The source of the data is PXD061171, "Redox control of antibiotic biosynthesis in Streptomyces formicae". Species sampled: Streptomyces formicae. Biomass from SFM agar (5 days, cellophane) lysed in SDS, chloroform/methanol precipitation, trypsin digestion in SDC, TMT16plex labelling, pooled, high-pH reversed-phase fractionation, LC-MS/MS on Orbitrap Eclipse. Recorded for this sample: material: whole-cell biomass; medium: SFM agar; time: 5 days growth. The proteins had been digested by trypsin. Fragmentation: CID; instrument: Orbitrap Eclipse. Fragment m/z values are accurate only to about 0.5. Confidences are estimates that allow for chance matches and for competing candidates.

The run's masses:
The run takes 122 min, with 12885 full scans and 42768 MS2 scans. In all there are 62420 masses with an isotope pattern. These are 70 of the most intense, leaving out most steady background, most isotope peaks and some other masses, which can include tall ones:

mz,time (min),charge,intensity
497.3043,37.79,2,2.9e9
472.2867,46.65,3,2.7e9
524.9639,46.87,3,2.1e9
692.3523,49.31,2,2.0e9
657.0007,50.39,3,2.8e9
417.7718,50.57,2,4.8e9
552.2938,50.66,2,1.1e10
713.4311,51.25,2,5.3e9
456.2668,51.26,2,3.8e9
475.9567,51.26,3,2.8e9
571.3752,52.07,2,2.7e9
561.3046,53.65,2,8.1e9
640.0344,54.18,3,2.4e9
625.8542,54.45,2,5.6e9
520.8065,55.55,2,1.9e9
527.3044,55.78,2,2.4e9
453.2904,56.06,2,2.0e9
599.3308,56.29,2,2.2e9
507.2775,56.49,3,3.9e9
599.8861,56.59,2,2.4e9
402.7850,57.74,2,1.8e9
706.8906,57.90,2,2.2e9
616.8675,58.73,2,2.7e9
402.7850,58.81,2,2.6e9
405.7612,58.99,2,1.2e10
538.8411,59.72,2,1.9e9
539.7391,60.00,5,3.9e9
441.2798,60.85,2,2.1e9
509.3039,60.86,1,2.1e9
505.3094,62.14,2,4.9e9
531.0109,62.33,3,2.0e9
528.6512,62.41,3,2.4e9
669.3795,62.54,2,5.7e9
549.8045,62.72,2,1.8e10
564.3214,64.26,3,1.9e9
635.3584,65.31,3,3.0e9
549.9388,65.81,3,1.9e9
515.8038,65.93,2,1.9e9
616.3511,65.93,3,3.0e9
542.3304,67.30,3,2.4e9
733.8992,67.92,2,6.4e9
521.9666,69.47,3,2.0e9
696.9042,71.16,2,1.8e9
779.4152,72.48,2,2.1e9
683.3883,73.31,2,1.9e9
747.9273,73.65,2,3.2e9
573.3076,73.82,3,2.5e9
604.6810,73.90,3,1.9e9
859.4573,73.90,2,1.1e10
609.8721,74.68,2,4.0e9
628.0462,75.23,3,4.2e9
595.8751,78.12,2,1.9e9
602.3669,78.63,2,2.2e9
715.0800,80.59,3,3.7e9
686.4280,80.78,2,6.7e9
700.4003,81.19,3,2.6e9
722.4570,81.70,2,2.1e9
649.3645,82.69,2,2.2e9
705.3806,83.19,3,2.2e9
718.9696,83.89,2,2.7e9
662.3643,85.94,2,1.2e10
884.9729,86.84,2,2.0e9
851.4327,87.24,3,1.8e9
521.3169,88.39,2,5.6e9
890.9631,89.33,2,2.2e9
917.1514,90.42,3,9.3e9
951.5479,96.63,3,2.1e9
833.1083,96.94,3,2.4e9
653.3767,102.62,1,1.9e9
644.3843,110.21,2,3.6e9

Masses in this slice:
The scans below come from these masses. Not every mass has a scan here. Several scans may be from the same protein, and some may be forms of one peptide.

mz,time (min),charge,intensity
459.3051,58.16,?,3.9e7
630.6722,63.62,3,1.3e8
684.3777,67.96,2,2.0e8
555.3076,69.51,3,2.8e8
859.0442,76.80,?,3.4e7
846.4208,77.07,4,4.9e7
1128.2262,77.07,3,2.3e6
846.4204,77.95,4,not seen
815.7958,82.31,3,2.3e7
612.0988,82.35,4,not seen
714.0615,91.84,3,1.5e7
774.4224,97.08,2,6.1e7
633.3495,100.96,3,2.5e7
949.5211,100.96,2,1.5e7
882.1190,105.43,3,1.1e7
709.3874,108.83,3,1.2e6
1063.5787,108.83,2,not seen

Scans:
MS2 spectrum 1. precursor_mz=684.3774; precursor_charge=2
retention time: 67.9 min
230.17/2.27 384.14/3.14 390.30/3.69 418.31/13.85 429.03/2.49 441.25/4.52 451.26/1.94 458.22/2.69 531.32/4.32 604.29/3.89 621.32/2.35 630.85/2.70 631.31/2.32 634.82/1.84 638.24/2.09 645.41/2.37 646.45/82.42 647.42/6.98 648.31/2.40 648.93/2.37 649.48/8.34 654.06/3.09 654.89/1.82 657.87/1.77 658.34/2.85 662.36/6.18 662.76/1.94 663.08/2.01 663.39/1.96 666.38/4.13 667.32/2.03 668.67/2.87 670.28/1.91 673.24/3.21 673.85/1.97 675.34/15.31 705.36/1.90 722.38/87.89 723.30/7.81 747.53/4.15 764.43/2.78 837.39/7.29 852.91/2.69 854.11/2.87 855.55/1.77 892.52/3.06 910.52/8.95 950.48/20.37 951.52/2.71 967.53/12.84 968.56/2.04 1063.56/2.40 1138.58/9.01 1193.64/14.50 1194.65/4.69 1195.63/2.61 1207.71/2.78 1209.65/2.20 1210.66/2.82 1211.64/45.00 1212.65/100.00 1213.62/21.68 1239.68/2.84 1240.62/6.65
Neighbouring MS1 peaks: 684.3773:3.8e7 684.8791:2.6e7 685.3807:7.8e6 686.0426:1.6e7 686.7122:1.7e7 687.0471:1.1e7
Fragment ions:
| m/z | ion |
|---|---|
| 384.14 | y3-17 |
| 390.30 | a1 |
| 418.31 | b1 |
| 441.25 | y4-17 |
| 458.22 | y4 |
| 531.32 | b2 |
| 604.29 | y5-17 |
| 621.32 | y5 |
| 646.45 | b3 |
| 647.42 | b3+i |
| 675.34 | precursor-18^2 |
| 705.36 | y6-17 |
| 722.38 | y6 |
| 723.30 | y6+i |
| 747.53 | b4 |
| 837.39 | y7 |
| 892.52 | b5-18 |
| 910.52 | b5 |
| 950.48 | y8 |
| 951.52 | y8+i |
| 967.53 | b6 |
| 968.56 | b6+i |
| 1193.64 | b8 |
| 1194.65 | b8+i |
Candidate: (+304.21)-LLDTYGPER (confidence 99%)
Protein: Monooxygenase (KY5_6676, A0A291QJQ1)

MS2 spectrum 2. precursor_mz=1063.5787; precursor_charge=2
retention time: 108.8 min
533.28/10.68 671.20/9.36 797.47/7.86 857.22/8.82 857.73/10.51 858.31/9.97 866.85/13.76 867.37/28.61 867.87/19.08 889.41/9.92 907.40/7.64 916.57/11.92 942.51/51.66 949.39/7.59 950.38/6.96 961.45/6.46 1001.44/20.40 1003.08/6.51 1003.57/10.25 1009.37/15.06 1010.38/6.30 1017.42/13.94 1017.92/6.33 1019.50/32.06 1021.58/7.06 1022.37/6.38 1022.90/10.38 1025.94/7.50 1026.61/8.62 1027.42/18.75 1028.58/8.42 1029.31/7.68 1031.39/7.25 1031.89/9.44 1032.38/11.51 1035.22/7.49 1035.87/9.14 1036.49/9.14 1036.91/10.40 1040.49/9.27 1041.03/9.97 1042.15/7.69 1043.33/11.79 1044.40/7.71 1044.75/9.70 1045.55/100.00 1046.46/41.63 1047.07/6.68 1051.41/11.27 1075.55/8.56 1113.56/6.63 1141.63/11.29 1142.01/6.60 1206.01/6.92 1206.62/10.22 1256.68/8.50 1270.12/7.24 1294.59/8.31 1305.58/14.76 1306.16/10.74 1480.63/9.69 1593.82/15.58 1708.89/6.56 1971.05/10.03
Fragment ions:
| m/z | ion |
|---|---|
| 533.28 | b2 |
| 671.20 | y6-17 |
| 797.47 | y13^2 |
| 942.51 | b5-18 |
| 1051.41 | y9 |
| 1075.55 | b6 |
| 1294.59 | y11 |
| 1480.63 | y12 |
| 1593.82 | y13 |
| 1708.89 | y14 |
Candidate: (+304.21)-LDLWQDTYVLLTGER (confidence 45%) or another sequence or form (confidence 55%)
Protein: Monooxygenase (KY5_6676, A0A291QJQ1), if the peptide is right

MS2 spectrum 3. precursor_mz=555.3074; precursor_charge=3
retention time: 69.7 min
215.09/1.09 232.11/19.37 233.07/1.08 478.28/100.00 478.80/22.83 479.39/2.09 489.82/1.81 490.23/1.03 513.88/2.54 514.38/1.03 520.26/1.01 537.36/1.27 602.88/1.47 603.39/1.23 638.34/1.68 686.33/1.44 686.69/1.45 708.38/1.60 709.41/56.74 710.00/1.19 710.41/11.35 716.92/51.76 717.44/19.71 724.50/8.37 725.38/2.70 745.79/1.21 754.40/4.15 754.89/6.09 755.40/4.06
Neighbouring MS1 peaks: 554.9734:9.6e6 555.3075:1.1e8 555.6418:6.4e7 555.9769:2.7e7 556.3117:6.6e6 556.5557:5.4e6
Fragment ions:
| m/z | ion |
|---|---|
| 232.11 | y2 |
| 478.28 | y8^2 |
| 709.41 | b4 |
| 716.92 | b10^2 |
Candidate: (+304.21)-FAADLRPELDGR (confidence 85%) or another sequence or form (confidence 15%)
Protein: Monooxygenase (KY5_6676, A0A291QJQ1)

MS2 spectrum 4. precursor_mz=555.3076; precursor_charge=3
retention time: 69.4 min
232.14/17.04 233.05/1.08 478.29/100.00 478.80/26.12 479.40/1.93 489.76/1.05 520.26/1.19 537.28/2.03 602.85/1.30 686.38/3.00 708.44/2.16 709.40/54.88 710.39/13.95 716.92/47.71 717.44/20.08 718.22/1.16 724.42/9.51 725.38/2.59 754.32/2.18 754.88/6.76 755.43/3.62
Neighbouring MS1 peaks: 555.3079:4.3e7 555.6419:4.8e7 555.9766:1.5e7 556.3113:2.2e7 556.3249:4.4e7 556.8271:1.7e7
Same precursor as scan 3 and at about the same time. Shared peaks include scan 3's b4, b10^2, y2 and y8^2.
Fragment ions:
| m/z | ion |
|---|---|
| 232.14 | y2 |
| 478.29 | y8^2 |
| 686.38 | y6 |
| 709.40 | b4 |
| 710.39 | b4+i |
| 716.92 | b10^2 |
Candidate: (+304.21)-FAADLRPELDGR (confidence 85%) or another sequence or form (confidence 15%)
Protein: Monooxygenase (KY5_6676, A0A291QJQ1)

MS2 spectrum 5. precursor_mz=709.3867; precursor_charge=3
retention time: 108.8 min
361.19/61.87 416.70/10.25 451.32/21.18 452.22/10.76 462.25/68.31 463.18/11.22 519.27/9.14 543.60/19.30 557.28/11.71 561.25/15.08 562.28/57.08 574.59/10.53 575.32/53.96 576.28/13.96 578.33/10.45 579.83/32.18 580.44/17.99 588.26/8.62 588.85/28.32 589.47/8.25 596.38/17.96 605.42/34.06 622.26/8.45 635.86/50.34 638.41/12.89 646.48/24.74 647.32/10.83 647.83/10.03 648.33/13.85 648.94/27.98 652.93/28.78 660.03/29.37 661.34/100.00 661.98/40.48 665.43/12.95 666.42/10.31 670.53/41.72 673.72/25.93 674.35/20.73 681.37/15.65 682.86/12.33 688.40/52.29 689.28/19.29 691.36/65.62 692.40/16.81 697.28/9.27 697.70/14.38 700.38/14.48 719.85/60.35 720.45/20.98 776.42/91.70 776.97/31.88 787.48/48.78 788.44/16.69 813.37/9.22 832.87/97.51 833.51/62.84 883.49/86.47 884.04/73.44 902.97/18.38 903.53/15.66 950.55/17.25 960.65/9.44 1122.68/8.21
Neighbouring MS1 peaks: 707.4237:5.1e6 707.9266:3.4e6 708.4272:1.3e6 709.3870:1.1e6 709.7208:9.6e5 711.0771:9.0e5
Fragment ions:
| m/z | ion |
|---|---|
| 361.19 | y3 |
| 462.25 | y4 |
| 463.18 | y4+i |
| 557.28 | y5-18 |
| 575.32 | y5 |
| 576.28 | y5+i |
| 579.83 | b7-18^2 |
| 588.85 | b7^2 |
| 646.48 | b3 |
| 647.32 | b3+i |
| 648.33 | y11^2 |
| 661.34 | b8-18^2 |
| 670.53 | b8^2 |
| 688.40 | y6 |
| 689.28 | y6+i |
| 719.85 | b9^2 |
| 776.42 | b10^2 |
| 787.48 | y7 |
| 788.44 | y7+i |
| 832.87 | b11^2 |
| 883.49 | b12^2 |
| 902.97 | b13-18^2 |
| 950.55 | y8 |
| 960.65 | b5 |
Candidate: (+304.21)-LDLWQDTYVLLTGER (confidence 99%)
Protein: Monooxygenase (KY5_6676, A0A291QJQ1)

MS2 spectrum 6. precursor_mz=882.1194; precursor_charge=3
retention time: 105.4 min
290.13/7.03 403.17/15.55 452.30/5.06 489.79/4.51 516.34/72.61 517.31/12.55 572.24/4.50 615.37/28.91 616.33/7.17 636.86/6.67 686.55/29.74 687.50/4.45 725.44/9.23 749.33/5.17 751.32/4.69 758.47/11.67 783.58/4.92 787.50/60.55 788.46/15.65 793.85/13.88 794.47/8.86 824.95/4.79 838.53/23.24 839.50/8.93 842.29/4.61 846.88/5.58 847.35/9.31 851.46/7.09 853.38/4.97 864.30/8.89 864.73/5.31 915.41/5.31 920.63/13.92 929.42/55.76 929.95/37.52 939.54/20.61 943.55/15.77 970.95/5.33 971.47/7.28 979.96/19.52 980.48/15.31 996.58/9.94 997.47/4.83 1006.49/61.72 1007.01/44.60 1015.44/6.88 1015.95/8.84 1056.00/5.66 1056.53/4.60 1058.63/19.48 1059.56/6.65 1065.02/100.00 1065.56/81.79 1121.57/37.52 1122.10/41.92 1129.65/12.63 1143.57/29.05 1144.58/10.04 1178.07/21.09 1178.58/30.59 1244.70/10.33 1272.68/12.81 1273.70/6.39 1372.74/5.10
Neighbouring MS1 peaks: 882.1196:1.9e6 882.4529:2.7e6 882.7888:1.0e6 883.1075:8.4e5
Fragment ions:
| m/z | ion |
|---|---|
| 290.13 | y2 |
| 403.17 | y3 |
| 452.30 | b1 |
| 516.34 | y4 |
| 517.31 | y4+i |
| 615.37 | y5 |
| 616.33 | y5+i |
| 636.86 | b9^2 |
| 686.55 | y6 |
| 687.50 | y6+i |
| 725.44 | b4 |
| 749.33 | b11-18^2 |
| 751.32 | y14^2 |
| 758.47 | b11^2 |
| 787.50 | y7 |
| 788.46 | y7+i |
| 793.85 | b12^2 |
| 824.95 | y15^2 |
| 838.53 | b5 |
| 839.50 | b5+i |
| 851.46 | b13^2 |
| 853.38 | y16^2 |
| 920.63 | b15-18^2 |
| 929.42 | b15^2 |
| 939.54 | b6 |
| 943.55 | y9 |
| 970.95 | b16-18^2 |
| 979.96 | b16^2 |
| 996.58 | b7 |
| 997.47 | b7+i |
| 1006.49 | b17-18^2 |
| 1015.44 | b17^2 |
| 1056.00 | b18-18^2 |
| 1058.63 | y10 |
| 1065.02 | b18^2 |
| 1121.57 | b19^2 |
| 1129.65 | y11 |
| 1143.57 | b8 |
| 1144.58 | b8+i |
| 1178.58 | b20^2 |
| 1244.70 | y12 |
| 1272.68 | b9 |
| 1273.70 | b9+i |
| 1372.74 | y13 |
Candidate: (+304.21)-FGSELTGFEQDADGVTAVLLDR (confidence 99%)
Protein: Monooxygenase (KY5_6676, A0A291QJQ1)

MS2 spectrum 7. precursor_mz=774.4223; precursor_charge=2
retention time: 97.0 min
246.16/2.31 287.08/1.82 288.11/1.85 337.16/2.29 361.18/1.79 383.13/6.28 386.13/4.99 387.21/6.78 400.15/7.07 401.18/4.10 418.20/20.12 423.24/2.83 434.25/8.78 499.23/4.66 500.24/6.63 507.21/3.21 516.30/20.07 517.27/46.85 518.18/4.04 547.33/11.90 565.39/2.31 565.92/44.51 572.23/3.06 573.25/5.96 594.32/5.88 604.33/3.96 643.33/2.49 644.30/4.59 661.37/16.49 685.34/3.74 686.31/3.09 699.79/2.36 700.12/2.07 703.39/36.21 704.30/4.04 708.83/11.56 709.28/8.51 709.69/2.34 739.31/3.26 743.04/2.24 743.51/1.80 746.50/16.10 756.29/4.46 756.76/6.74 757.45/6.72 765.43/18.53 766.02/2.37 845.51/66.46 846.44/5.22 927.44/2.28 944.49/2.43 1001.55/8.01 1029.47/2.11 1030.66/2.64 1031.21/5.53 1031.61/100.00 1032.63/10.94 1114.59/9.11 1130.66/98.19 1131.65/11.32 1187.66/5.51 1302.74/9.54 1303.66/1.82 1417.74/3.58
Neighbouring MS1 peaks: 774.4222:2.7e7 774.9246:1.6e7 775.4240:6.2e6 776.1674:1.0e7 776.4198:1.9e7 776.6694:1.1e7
Fragment ions:
| m/z | ion |
|---|---|
| 246.16 | y2 |
| 361.18 | y3 |
| 400.15 | y4-18 |
| 418.20 | y4 |
| 434.25 | b1 |
| 499.23 | y5-18 |
| 500.24 | y5-17 |
| 517.27 | y5 |
| 518.18 | y5+i |
| 547.33 | b2 |
| 604.33 | b3 |
| 643.33 | b4-18 |
| 661.37 | b4 |
| 685.34 | y6-18 |
| 703.39 | y6 |
| 704.30 | y6+i |
| 746.50 | a5 |
| 756.29 | y7-18 |
| 765.43 | precursor-18^2 |
| 845.51 | b6 |
| 846.44 | b6+i |
| 927.44 | y9-17 |
| 944.49 | y9 |
| 1001.55 | y10 |
| 1031.61 | b7 |
| 1032.63 | b7+i |
| 1114.59 | y11 |
| 1130.66 | b8 |
| 1131.65 | b8+i |
| 1187.66 | b9 |
| 1302.74 | b10 |
| 1303.66 | b10+i |
Candidate: (+304.21)-EIGGIAWVGDNL (confidence 99%)
Protein: Monooxygenase (KY5_6676, A0A291QJQ1)

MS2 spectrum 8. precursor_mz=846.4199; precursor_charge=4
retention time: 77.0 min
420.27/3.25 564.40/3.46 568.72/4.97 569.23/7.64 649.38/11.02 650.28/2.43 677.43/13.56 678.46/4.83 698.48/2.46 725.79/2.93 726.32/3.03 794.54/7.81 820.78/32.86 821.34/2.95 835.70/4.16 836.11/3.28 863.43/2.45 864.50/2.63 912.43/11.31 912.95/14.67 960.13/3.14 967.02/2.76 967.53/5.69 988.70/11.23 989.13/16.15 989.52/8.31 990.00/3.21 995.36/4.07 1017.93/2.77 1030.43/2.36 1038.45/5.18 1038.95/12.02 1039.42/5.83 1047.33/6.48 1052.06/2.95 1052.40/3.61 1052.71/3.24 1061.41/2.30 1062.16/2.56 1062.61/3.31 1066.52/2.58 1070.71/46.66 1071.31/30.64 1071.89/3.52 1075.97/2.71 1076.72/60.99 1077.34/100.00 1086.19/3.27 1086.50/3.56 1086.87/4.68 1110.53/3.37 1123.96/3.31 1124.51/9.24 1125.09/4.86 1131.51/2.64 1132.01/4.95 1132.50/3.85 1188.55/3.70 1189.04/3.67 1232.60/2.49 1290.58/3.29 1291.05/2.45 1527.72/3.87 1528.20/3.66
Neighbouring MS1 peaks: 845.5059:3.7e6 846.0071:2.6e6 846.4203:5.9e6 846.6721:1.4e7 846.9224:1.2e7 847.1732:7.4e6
Fragment ions:
| m/z | ion |
|---|---|
| 420.27 | b1 |
| 564.40 | b3 |
| 649.38 | y5 |
| 650.28 | y5+i |
| 677.43 | b4 |
| 678.46 | b4+i |
| 863.43 | b5 |
| 912.43 | b21^3 |
| 967.02 | b14^2 |
| 988.70 | y25^3 |
| 1038.95 | y17-17^2 |
| 1086.50 | b7-18 |
| 1124.51 | b17^2 |
| 1290.58 | b9 |
Candidate: (+304.21)-DSGLWQLSVPYRPEQGESERDFTPER (confidence 90%)
Protein: Monooxygenase (KY5_6676, A0A291QJQ1)

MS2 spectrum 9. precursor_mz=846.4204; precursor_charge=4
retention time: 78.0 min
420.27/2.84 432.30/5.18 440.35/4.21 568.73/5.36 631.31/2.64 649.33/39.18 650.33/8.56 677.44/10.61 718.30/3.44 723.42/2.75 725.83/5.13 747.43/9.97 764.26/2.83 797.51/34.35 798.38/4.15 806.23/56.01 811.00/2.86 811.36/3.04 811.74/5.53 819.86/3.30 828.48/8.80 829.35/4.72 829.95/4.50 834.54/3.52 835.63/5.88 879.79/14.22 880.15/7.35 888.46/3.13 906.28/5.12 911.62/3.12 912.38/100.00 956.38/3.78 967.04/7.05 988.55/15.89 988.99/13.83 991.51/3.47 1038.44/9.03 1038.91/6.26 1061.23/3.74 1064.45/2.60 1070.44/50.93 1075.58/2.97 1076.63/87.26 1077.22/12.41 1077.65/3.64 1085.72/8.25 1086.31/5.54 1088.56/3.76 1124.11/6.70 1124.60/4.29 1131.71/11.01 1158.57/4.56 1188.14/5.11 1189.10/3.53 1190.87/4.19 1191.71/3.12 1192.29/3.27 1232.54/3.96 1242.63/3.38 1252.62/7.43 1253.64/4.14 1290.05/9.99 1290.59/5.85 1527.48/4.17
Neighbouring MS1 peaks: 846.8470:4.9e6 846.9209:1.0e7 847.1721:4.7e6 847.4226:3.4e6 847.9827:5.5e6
The same precursor as scan 8. Shared peaks include that scan's b1, b4, b9, b14^2, b17^2, b21^3, y5 and y25^3.
Fragment ions:
| m/z | ion |
|---|---|
| 420.27 | b1 |
| 631.31 | y5-18 |
| 649.33 | y5 |
| 650.33 | y5+i |
| 677.44 | b4 |
| 747.43 | y6-17 |
| 764.26 | y6 |
| 912.38 | b21^3 |
| 967.04 | b14^2 |
| 988.55 | y25^3 |
| 991.51 | b6 |
| 1038.44 | y17-17^2 or y17-18^2 |
| 1070.44 | b25^3 |
| 1076.63 | a7 |
| 1124.11 | b17^2 |
| 1290.59 | b9 |
Candidate: (+304.21)-DSGLWQLSVPYRPEQGESERDFTPER (confidence 90%)
Protein: Monooxygenase (KY5_6676, A0A291QJQ1)

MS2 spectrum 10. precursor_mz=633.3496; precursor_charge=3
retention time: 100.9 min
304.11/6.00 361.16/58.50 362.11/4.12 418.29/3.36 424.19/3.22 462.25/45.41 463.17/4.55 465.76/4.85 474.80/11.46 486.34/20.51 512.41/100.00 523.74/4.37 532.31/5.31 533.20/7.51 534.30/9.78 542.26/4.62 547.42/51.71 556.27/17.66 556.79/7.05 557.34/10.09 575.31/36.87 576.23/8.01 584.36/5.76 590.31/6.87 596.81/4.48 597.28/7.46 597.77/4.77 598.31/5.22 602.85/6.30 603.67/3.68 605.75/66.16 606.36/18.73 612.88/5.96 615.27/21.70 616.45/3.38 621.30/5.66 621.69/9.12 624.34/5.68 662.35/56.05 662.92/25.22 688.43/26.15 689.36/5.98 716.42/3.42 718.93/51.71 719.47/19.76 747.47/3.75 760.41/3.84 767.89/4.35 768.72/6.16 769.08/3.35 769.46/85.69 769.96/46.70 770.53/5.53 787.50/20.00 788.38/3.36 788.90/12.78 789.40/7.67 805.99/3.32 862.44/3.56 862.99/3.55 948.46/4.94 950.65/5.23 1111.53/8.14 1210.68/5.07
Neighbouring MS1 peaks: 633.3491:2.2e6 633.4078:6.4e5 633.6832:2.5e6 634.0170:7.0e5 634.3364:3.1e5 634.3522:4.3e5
Compared with scan 5, the neutral mass is about 228.11 Da lighter. The peaks in common include that scan's y3, y4, y5, y6, y7 and y8. Moved by the same mass, divided by the ion's charge: scan 5's b3 to 418.29 (b1 here), b7^2 to 474.80 (b5^2 here), b8^2 to 556.27 (b6^2 here), b9^2 to 605.75 (b7^2 here), b10^2 to 662.35 (b8^2 here).
Fragment ions:
| m/z | ion |
|---|---|
| 304.11 | y2 |
| 361.16 | y3 |
| 362.11 | y3+i |
| 418.29 | b1 |
| 462.25 | y4 |
| 463.17 | y4+i |
| 474.80 | b5^2 |
| 547.42 | b6-18^2 |
| 556.27 | b6^2 |
| 575.31 | y5 |
| 576.23 | y5+i |
| 596.81 | b7-18^2 |
| 605.75 | b7^2 |
| 662.35 | b8^2 |
| 688.43 | y6 |
| 689.36 | y6+i |
| 718.93 | b9^2 |
| 760.41 | b10-18^2 |
| 769.46 | b10^2 |
| 787.50 | y7 |
| 788.38 | y7+i |
| 788.90 | b11-18^2 |
| 862.44 | b12^2 |
| 948.46 | b5 |
| 950.65 | y8 |
| 1111.53 | b6 |
| 1210.68 | b7 |
Candidate: (+304.21)-LWQDTYVLLTGER (confidence 98%)
Protein: Monooxygenase (KY5_6676, A0A291QJQ1)

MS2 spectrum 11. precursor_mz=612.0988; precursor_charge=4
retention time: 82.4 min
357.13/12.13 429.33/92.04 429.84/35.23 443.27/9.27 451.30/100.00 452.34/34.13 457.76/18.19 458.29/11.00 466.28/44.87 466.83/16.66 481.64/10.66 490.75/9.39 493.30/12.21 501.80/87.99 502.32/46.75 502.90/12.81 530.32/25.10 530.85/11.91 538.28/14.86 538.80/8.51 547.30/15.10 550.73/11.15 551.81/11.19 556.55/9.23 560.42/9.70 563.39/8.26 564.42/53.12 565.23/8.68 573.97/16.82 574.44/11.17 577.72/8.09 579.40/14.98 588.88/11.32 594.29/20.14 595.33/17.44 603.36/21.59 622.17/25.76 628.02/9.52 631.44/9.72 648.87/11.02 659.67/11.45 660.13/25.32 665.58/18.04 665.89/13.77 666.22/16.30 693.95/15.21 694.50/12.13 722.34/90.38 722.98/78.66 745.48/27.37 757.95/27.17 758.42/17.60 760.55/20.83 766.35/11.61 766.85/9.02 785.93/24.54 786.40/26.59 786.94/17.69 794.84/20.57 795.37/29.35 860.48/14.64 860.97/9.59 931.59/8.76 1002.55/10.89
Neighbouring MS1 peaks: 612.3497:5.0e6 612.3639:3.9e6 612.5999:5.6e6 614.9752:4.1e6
Fragment ions:
| m/z | ion |
|---|---|
| 429.33 | b2-18 or y5^2 |
| 451.30 | y1 |
| 452.34 | y1+i |
| 560.42 | b3 |
| 564.42 | y2 |
| 565.23 | y2+i |
| 631.44 | b4 |
| 665.58 | y10^2 |
| 693.95 | y11^2 |
| 722.34 | y12^2 |
| 745.48 | b5 |
| 760.55 | y4 |
| 766.35 | b13^2 |
| 794.84 | b14^2 |
| 931.59 | b6 |
| 1002.55 | b7 |
Candidate: (+304.21)-AALANWAGGTQDAGPPVLK(+304.21) (confidence 99%)
Protein: Transcriptional regulator, PadR family (KY5_0933, A0A291Q2H7)

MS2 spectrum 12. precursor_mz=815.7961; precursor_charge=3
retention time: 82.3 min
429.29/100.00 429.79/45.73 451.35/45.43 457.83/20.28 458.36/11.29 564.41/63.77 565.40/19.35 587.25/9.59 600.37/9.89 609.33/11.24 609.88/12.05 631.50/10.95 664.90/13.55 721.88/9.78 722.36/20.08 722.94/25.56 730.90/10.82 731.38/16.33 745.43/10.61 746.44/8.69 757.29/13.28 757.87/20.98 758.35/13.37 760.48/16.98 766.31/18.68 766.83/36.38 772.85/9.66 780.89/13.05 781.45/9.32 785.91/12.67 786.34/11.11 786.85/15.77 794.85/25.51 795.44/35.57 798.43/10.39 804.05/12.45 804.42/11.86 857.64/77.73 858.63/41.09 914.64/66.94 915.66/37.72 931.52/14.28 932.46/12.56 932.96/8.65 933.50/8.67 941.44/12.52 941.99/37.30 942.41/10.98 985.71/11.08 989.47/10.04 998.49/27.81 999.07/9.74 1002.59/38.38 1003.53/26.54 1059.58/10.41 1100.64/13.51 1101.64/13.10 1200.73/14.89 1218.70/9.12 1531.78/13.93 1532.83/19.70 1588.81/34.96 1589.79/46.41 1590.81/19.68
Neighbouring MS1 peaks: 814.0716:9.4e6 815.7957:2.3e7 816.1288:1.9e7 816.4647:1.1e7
Same neutral mass as scan 11, in a different charge state and at about the same time. Shared peaks include scan 11's b5, b6, b7, b13^2, b14^2, y1, y2 and y4.
Fragment ions:
| m/z | ion |
|---|---|
| 429.29 | b2-18 or y5^2 |
| 451.35 | y1 |
| 457.83 | y6^2 |
| 564.41 | y2 |
| 565.40 | y2+i |
| 600.37 | b10-18^2 |
| 609.33 | b10^2 |
| 631.50 | b4 |
| 731.38 | b12^2 |
| 745.43 | b5 |
| 760.48 | y4 |
| 766.83 | b13^2 |
| 785.91 | b14-18^2 |
| 794.85 | b14^2 |
| 857.64 | y5 |
| 858.63 | y5+i |
| 914.64 | y6 |
| 915.66 | y6+i |
| 931.52 | b6 |
| 941.44 | b17^2 |
| 985.71 | y7 |
| 1002.59 | b7 |
| 1003.53 | b7+i |
| 1059.58 | b8 |
| 1100.64 | y8 |
| 1531.78 | b13 |
| 1588.81 | b14 |
Candidate: (+304.21)-AALANWAGGTQDAGPPVLK(+304.21) (confidence 99%)
Protein: Transcriptional regulator, PadR family (KY5_0933, A0A291Q2H7)

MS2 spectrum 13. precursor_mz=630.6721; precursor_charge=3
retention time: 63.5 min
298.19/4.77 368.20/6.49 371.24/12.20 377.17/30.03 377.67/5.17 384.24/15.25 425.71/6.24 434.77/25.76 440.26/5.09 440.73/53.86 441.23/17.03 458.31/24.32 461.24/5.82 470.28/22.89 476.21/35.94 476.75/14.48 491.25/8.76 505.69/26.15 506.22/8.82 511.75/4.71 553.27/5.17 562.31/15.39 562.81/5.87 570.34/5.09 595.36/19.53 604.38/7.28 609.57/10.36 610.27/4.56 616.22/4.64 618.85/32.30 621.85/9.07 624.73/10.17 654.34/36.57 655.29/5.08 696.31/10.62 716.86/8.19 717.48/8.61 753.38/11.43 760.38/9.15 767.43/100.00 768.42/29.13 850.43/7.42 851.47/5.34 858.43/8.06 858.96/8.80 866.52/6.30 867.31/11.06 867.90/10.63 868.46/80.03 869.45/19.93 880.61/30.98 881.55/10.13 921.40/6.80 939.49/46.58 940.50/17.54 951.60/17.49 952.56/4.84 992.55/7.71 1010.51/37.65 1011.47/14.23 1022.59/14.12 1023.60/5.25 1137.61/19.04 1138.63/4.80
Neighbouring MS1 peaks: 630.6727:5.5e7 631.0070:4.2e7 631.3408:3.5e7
Fragment ions:
| m/z | ion |
|---|---|
| 298.19 | y5^2 |
| 368.20 | y7-18^2 |
| 371.24 | y3 |
| 377.17 | y7^2 |
| 425.71 | y8-18^2 |
| 434.77 | y8^2 |
| 440.26 | y4-18 |
| 440.73 | b5^2 |
| 441.23 | y4-17 |
| 458.31 | y4 |
| 470.28 | y9^2 |
| 491.25 | b2 |
| 505.69 | y10^2 or y14^3 |
| 511.75 | b7^2 |
| 553.27 | y11-18^2 |
| 562.31 | y11^2 |
| 595.36 | y5 |
| 618.85 | y12^2 |
| 624.73 | precursor-18^3 |
| 654.34 | b3 |
| 655.29 | b3+i |
| 696.31 | y6 |
| 716.86 | b11^2 |
| 753.38 | y7 |
| 760.38 | b12^2 |
| 767.43 | b4 |
| 768.42 | b4+i |
| 850.43 | y8-18 |
| 858.43 | b14^2 |
| 868.46 | y8 |
| 869.45 | y8+i |
| 880.61 | b5 |
| 881.55 | b5+i |
| 939.49 | y9 |
| 940.50 | y9+i |
| 951.60 | b6 |
| 952.56 | b6+i |
| 992.55 | y10-18 |
| 1010.51 | y10 |
| 1011.47 | y10+i |
| 1022.59 | b7 |
| 1023.60 | b7+i |
| 1137.61 | b8 |
| 1138.63 | b8+i |
Candidate: (+304.21)-ADYLIAADGTHSPVR (confidence 99%)
Protein: Monooxygenase (KY5_6676, A0A291QJQ1)

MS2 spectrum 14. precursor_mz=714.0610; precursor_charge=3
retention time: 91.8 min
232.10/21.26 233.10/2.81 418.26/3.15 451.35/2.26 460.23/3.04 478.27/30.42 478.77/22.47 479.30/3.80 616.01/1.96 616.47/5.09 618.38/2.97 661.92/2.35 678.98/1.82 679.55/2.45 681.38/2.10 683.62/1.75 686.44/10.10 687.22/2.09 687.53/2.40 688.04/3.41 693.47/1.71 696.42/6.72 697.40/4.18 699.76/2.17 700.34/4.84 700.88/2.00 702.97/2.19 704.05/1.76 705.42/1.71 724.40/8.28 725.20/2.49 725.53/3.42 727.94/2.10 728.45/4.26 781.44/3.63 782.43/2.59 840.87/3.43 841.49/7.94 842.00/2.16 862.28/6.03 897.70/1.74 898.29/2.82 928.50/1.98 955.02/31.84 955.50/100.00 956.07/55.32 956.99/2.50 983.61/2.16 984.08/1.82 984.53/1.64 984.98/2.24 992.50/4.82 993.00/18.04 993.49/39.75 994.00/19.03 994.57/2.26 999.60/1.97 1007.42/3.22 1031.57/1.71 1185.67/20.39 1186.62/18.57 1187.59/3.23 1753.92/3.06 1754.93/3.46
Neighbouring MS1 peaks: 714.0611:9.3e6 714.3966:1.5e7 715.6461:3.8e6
Against scan 4, this peptide measures about 476.26 Da heavier. The peaks in common include scan 4's y2, y6 and y8^2. Shifted by that mass, divided by the ion's charge: that scan's b4 to 1185.67 (b8 here), b10^2 to 955.02 (b14^2 here).
Fragment ions:
| m/z | ion |
|---|---|
| 232.10 | y2 |
| 418.26 | b1 |
| 460.23 | y4 |
| 478.27 | y8^2 |
| 618.38 | b3 |
| 686.44 | y6 |
| 727.94 | b10^2 |
| 781.44 | b4 |
| 840.87 | b12^2 |
| 928.50 | b5 |
| 955.02 | b14^2 |
| 955.50 | y8 |
| 983.61 | b15^2 |
| 999.60 | b6 |
| 1185.67 | b8 |
| 1186.62 | b8+i |
Candidate: (+304.21)-ISIYFAADLRPELDGR (confidence 99%)
Protein: Monooxygenase (KY5_6676, A0A291QJQ1)

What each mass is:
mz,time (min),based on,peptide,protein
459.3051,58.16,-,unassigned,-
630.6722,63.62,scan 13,(+304.21)-ADYLIAADGTHSPVR,Monooxygenase (A0A291QJQ1)
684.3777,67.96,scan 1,(+304.21)-LLDTYGPER,Monooxygenase (A0A291QJQ1)
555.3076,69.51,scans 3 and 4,(+304.21)-FAADLRPELDGR,Monooxygenase (A0A291QJQ1)
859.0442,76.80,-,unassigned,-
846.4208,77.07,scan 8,(+304.21)-DSGLWQLSVPYRPEQGESERDFTPER,Monooxygenase (A0A291QJQ1)
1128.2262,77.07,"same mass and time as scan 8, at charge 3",(+304.21)-DSGLWQLSVPYRPEQGESERDFTPER,Monooxygenase (A0A291QJQ1)
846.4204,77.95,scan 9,(+304.21)-DSGLWQLSVPYRPEQGESERDFTPER,Monooxygenase (A0A291QJQ1)
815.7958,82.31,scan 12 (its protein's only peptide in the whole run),(+304.21)-AALANWAGGTQDAGPPVLK(+304.21),"Transcriptional regulator, PadR family (A0A291Q2H7) (rests on one peptide)"
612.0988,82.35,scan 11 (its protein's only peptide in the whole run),(+304.21)-AALANWAGGTQDAGPPVLK(+304.21),"Transcriptional regulator, PadR family (A0A291Q2H7) (rests on one peptide)"
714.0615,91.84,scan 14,(+304.21)-ISIYFAADLRPELDGR,Monooxygenase (A0A291QJQ1)
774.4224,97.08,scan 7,(+304.21)-EIGGIAWVGDNL,Monooxygenase (A0A291QJQ1)
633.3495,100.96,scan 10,(+304.21)-LWQDTYVLLTGER,Monooxygenase (A0A291QJQ1)
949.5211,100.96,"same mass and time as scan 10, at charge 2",(+304.21)-LWQDTYVLLTGER,Monooxygenase (A0A291QJQ1)
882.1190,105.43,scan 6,(+304.21)-FGSELTGFEQDADGVTAVLLDR,Monooxygenase (A0A291QJQ1)
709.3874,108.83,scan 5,(+304.21)-LDLWQDTYVLLTGER,Monooxygenase (A0A291QJQ1)
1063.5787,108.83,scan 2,(+304.21)-LDLWQDTYVLLTGER (only a guess),"Monooxygenase (A0A291QJQ1), if the peptide is right"

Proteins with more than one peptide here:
- Scans 1, 3, 4, 5, 6, 7, 8, 9, 10, 13 and 14: 9 peptides of Monooxygenase (KY5_6676, A0A291QJQ1). These scans cover residues 74-85, 134-155, 165-179, 196-211, 229-254, 337-345 and 448-462 of its 571 residues. Scan 2 may belong here too.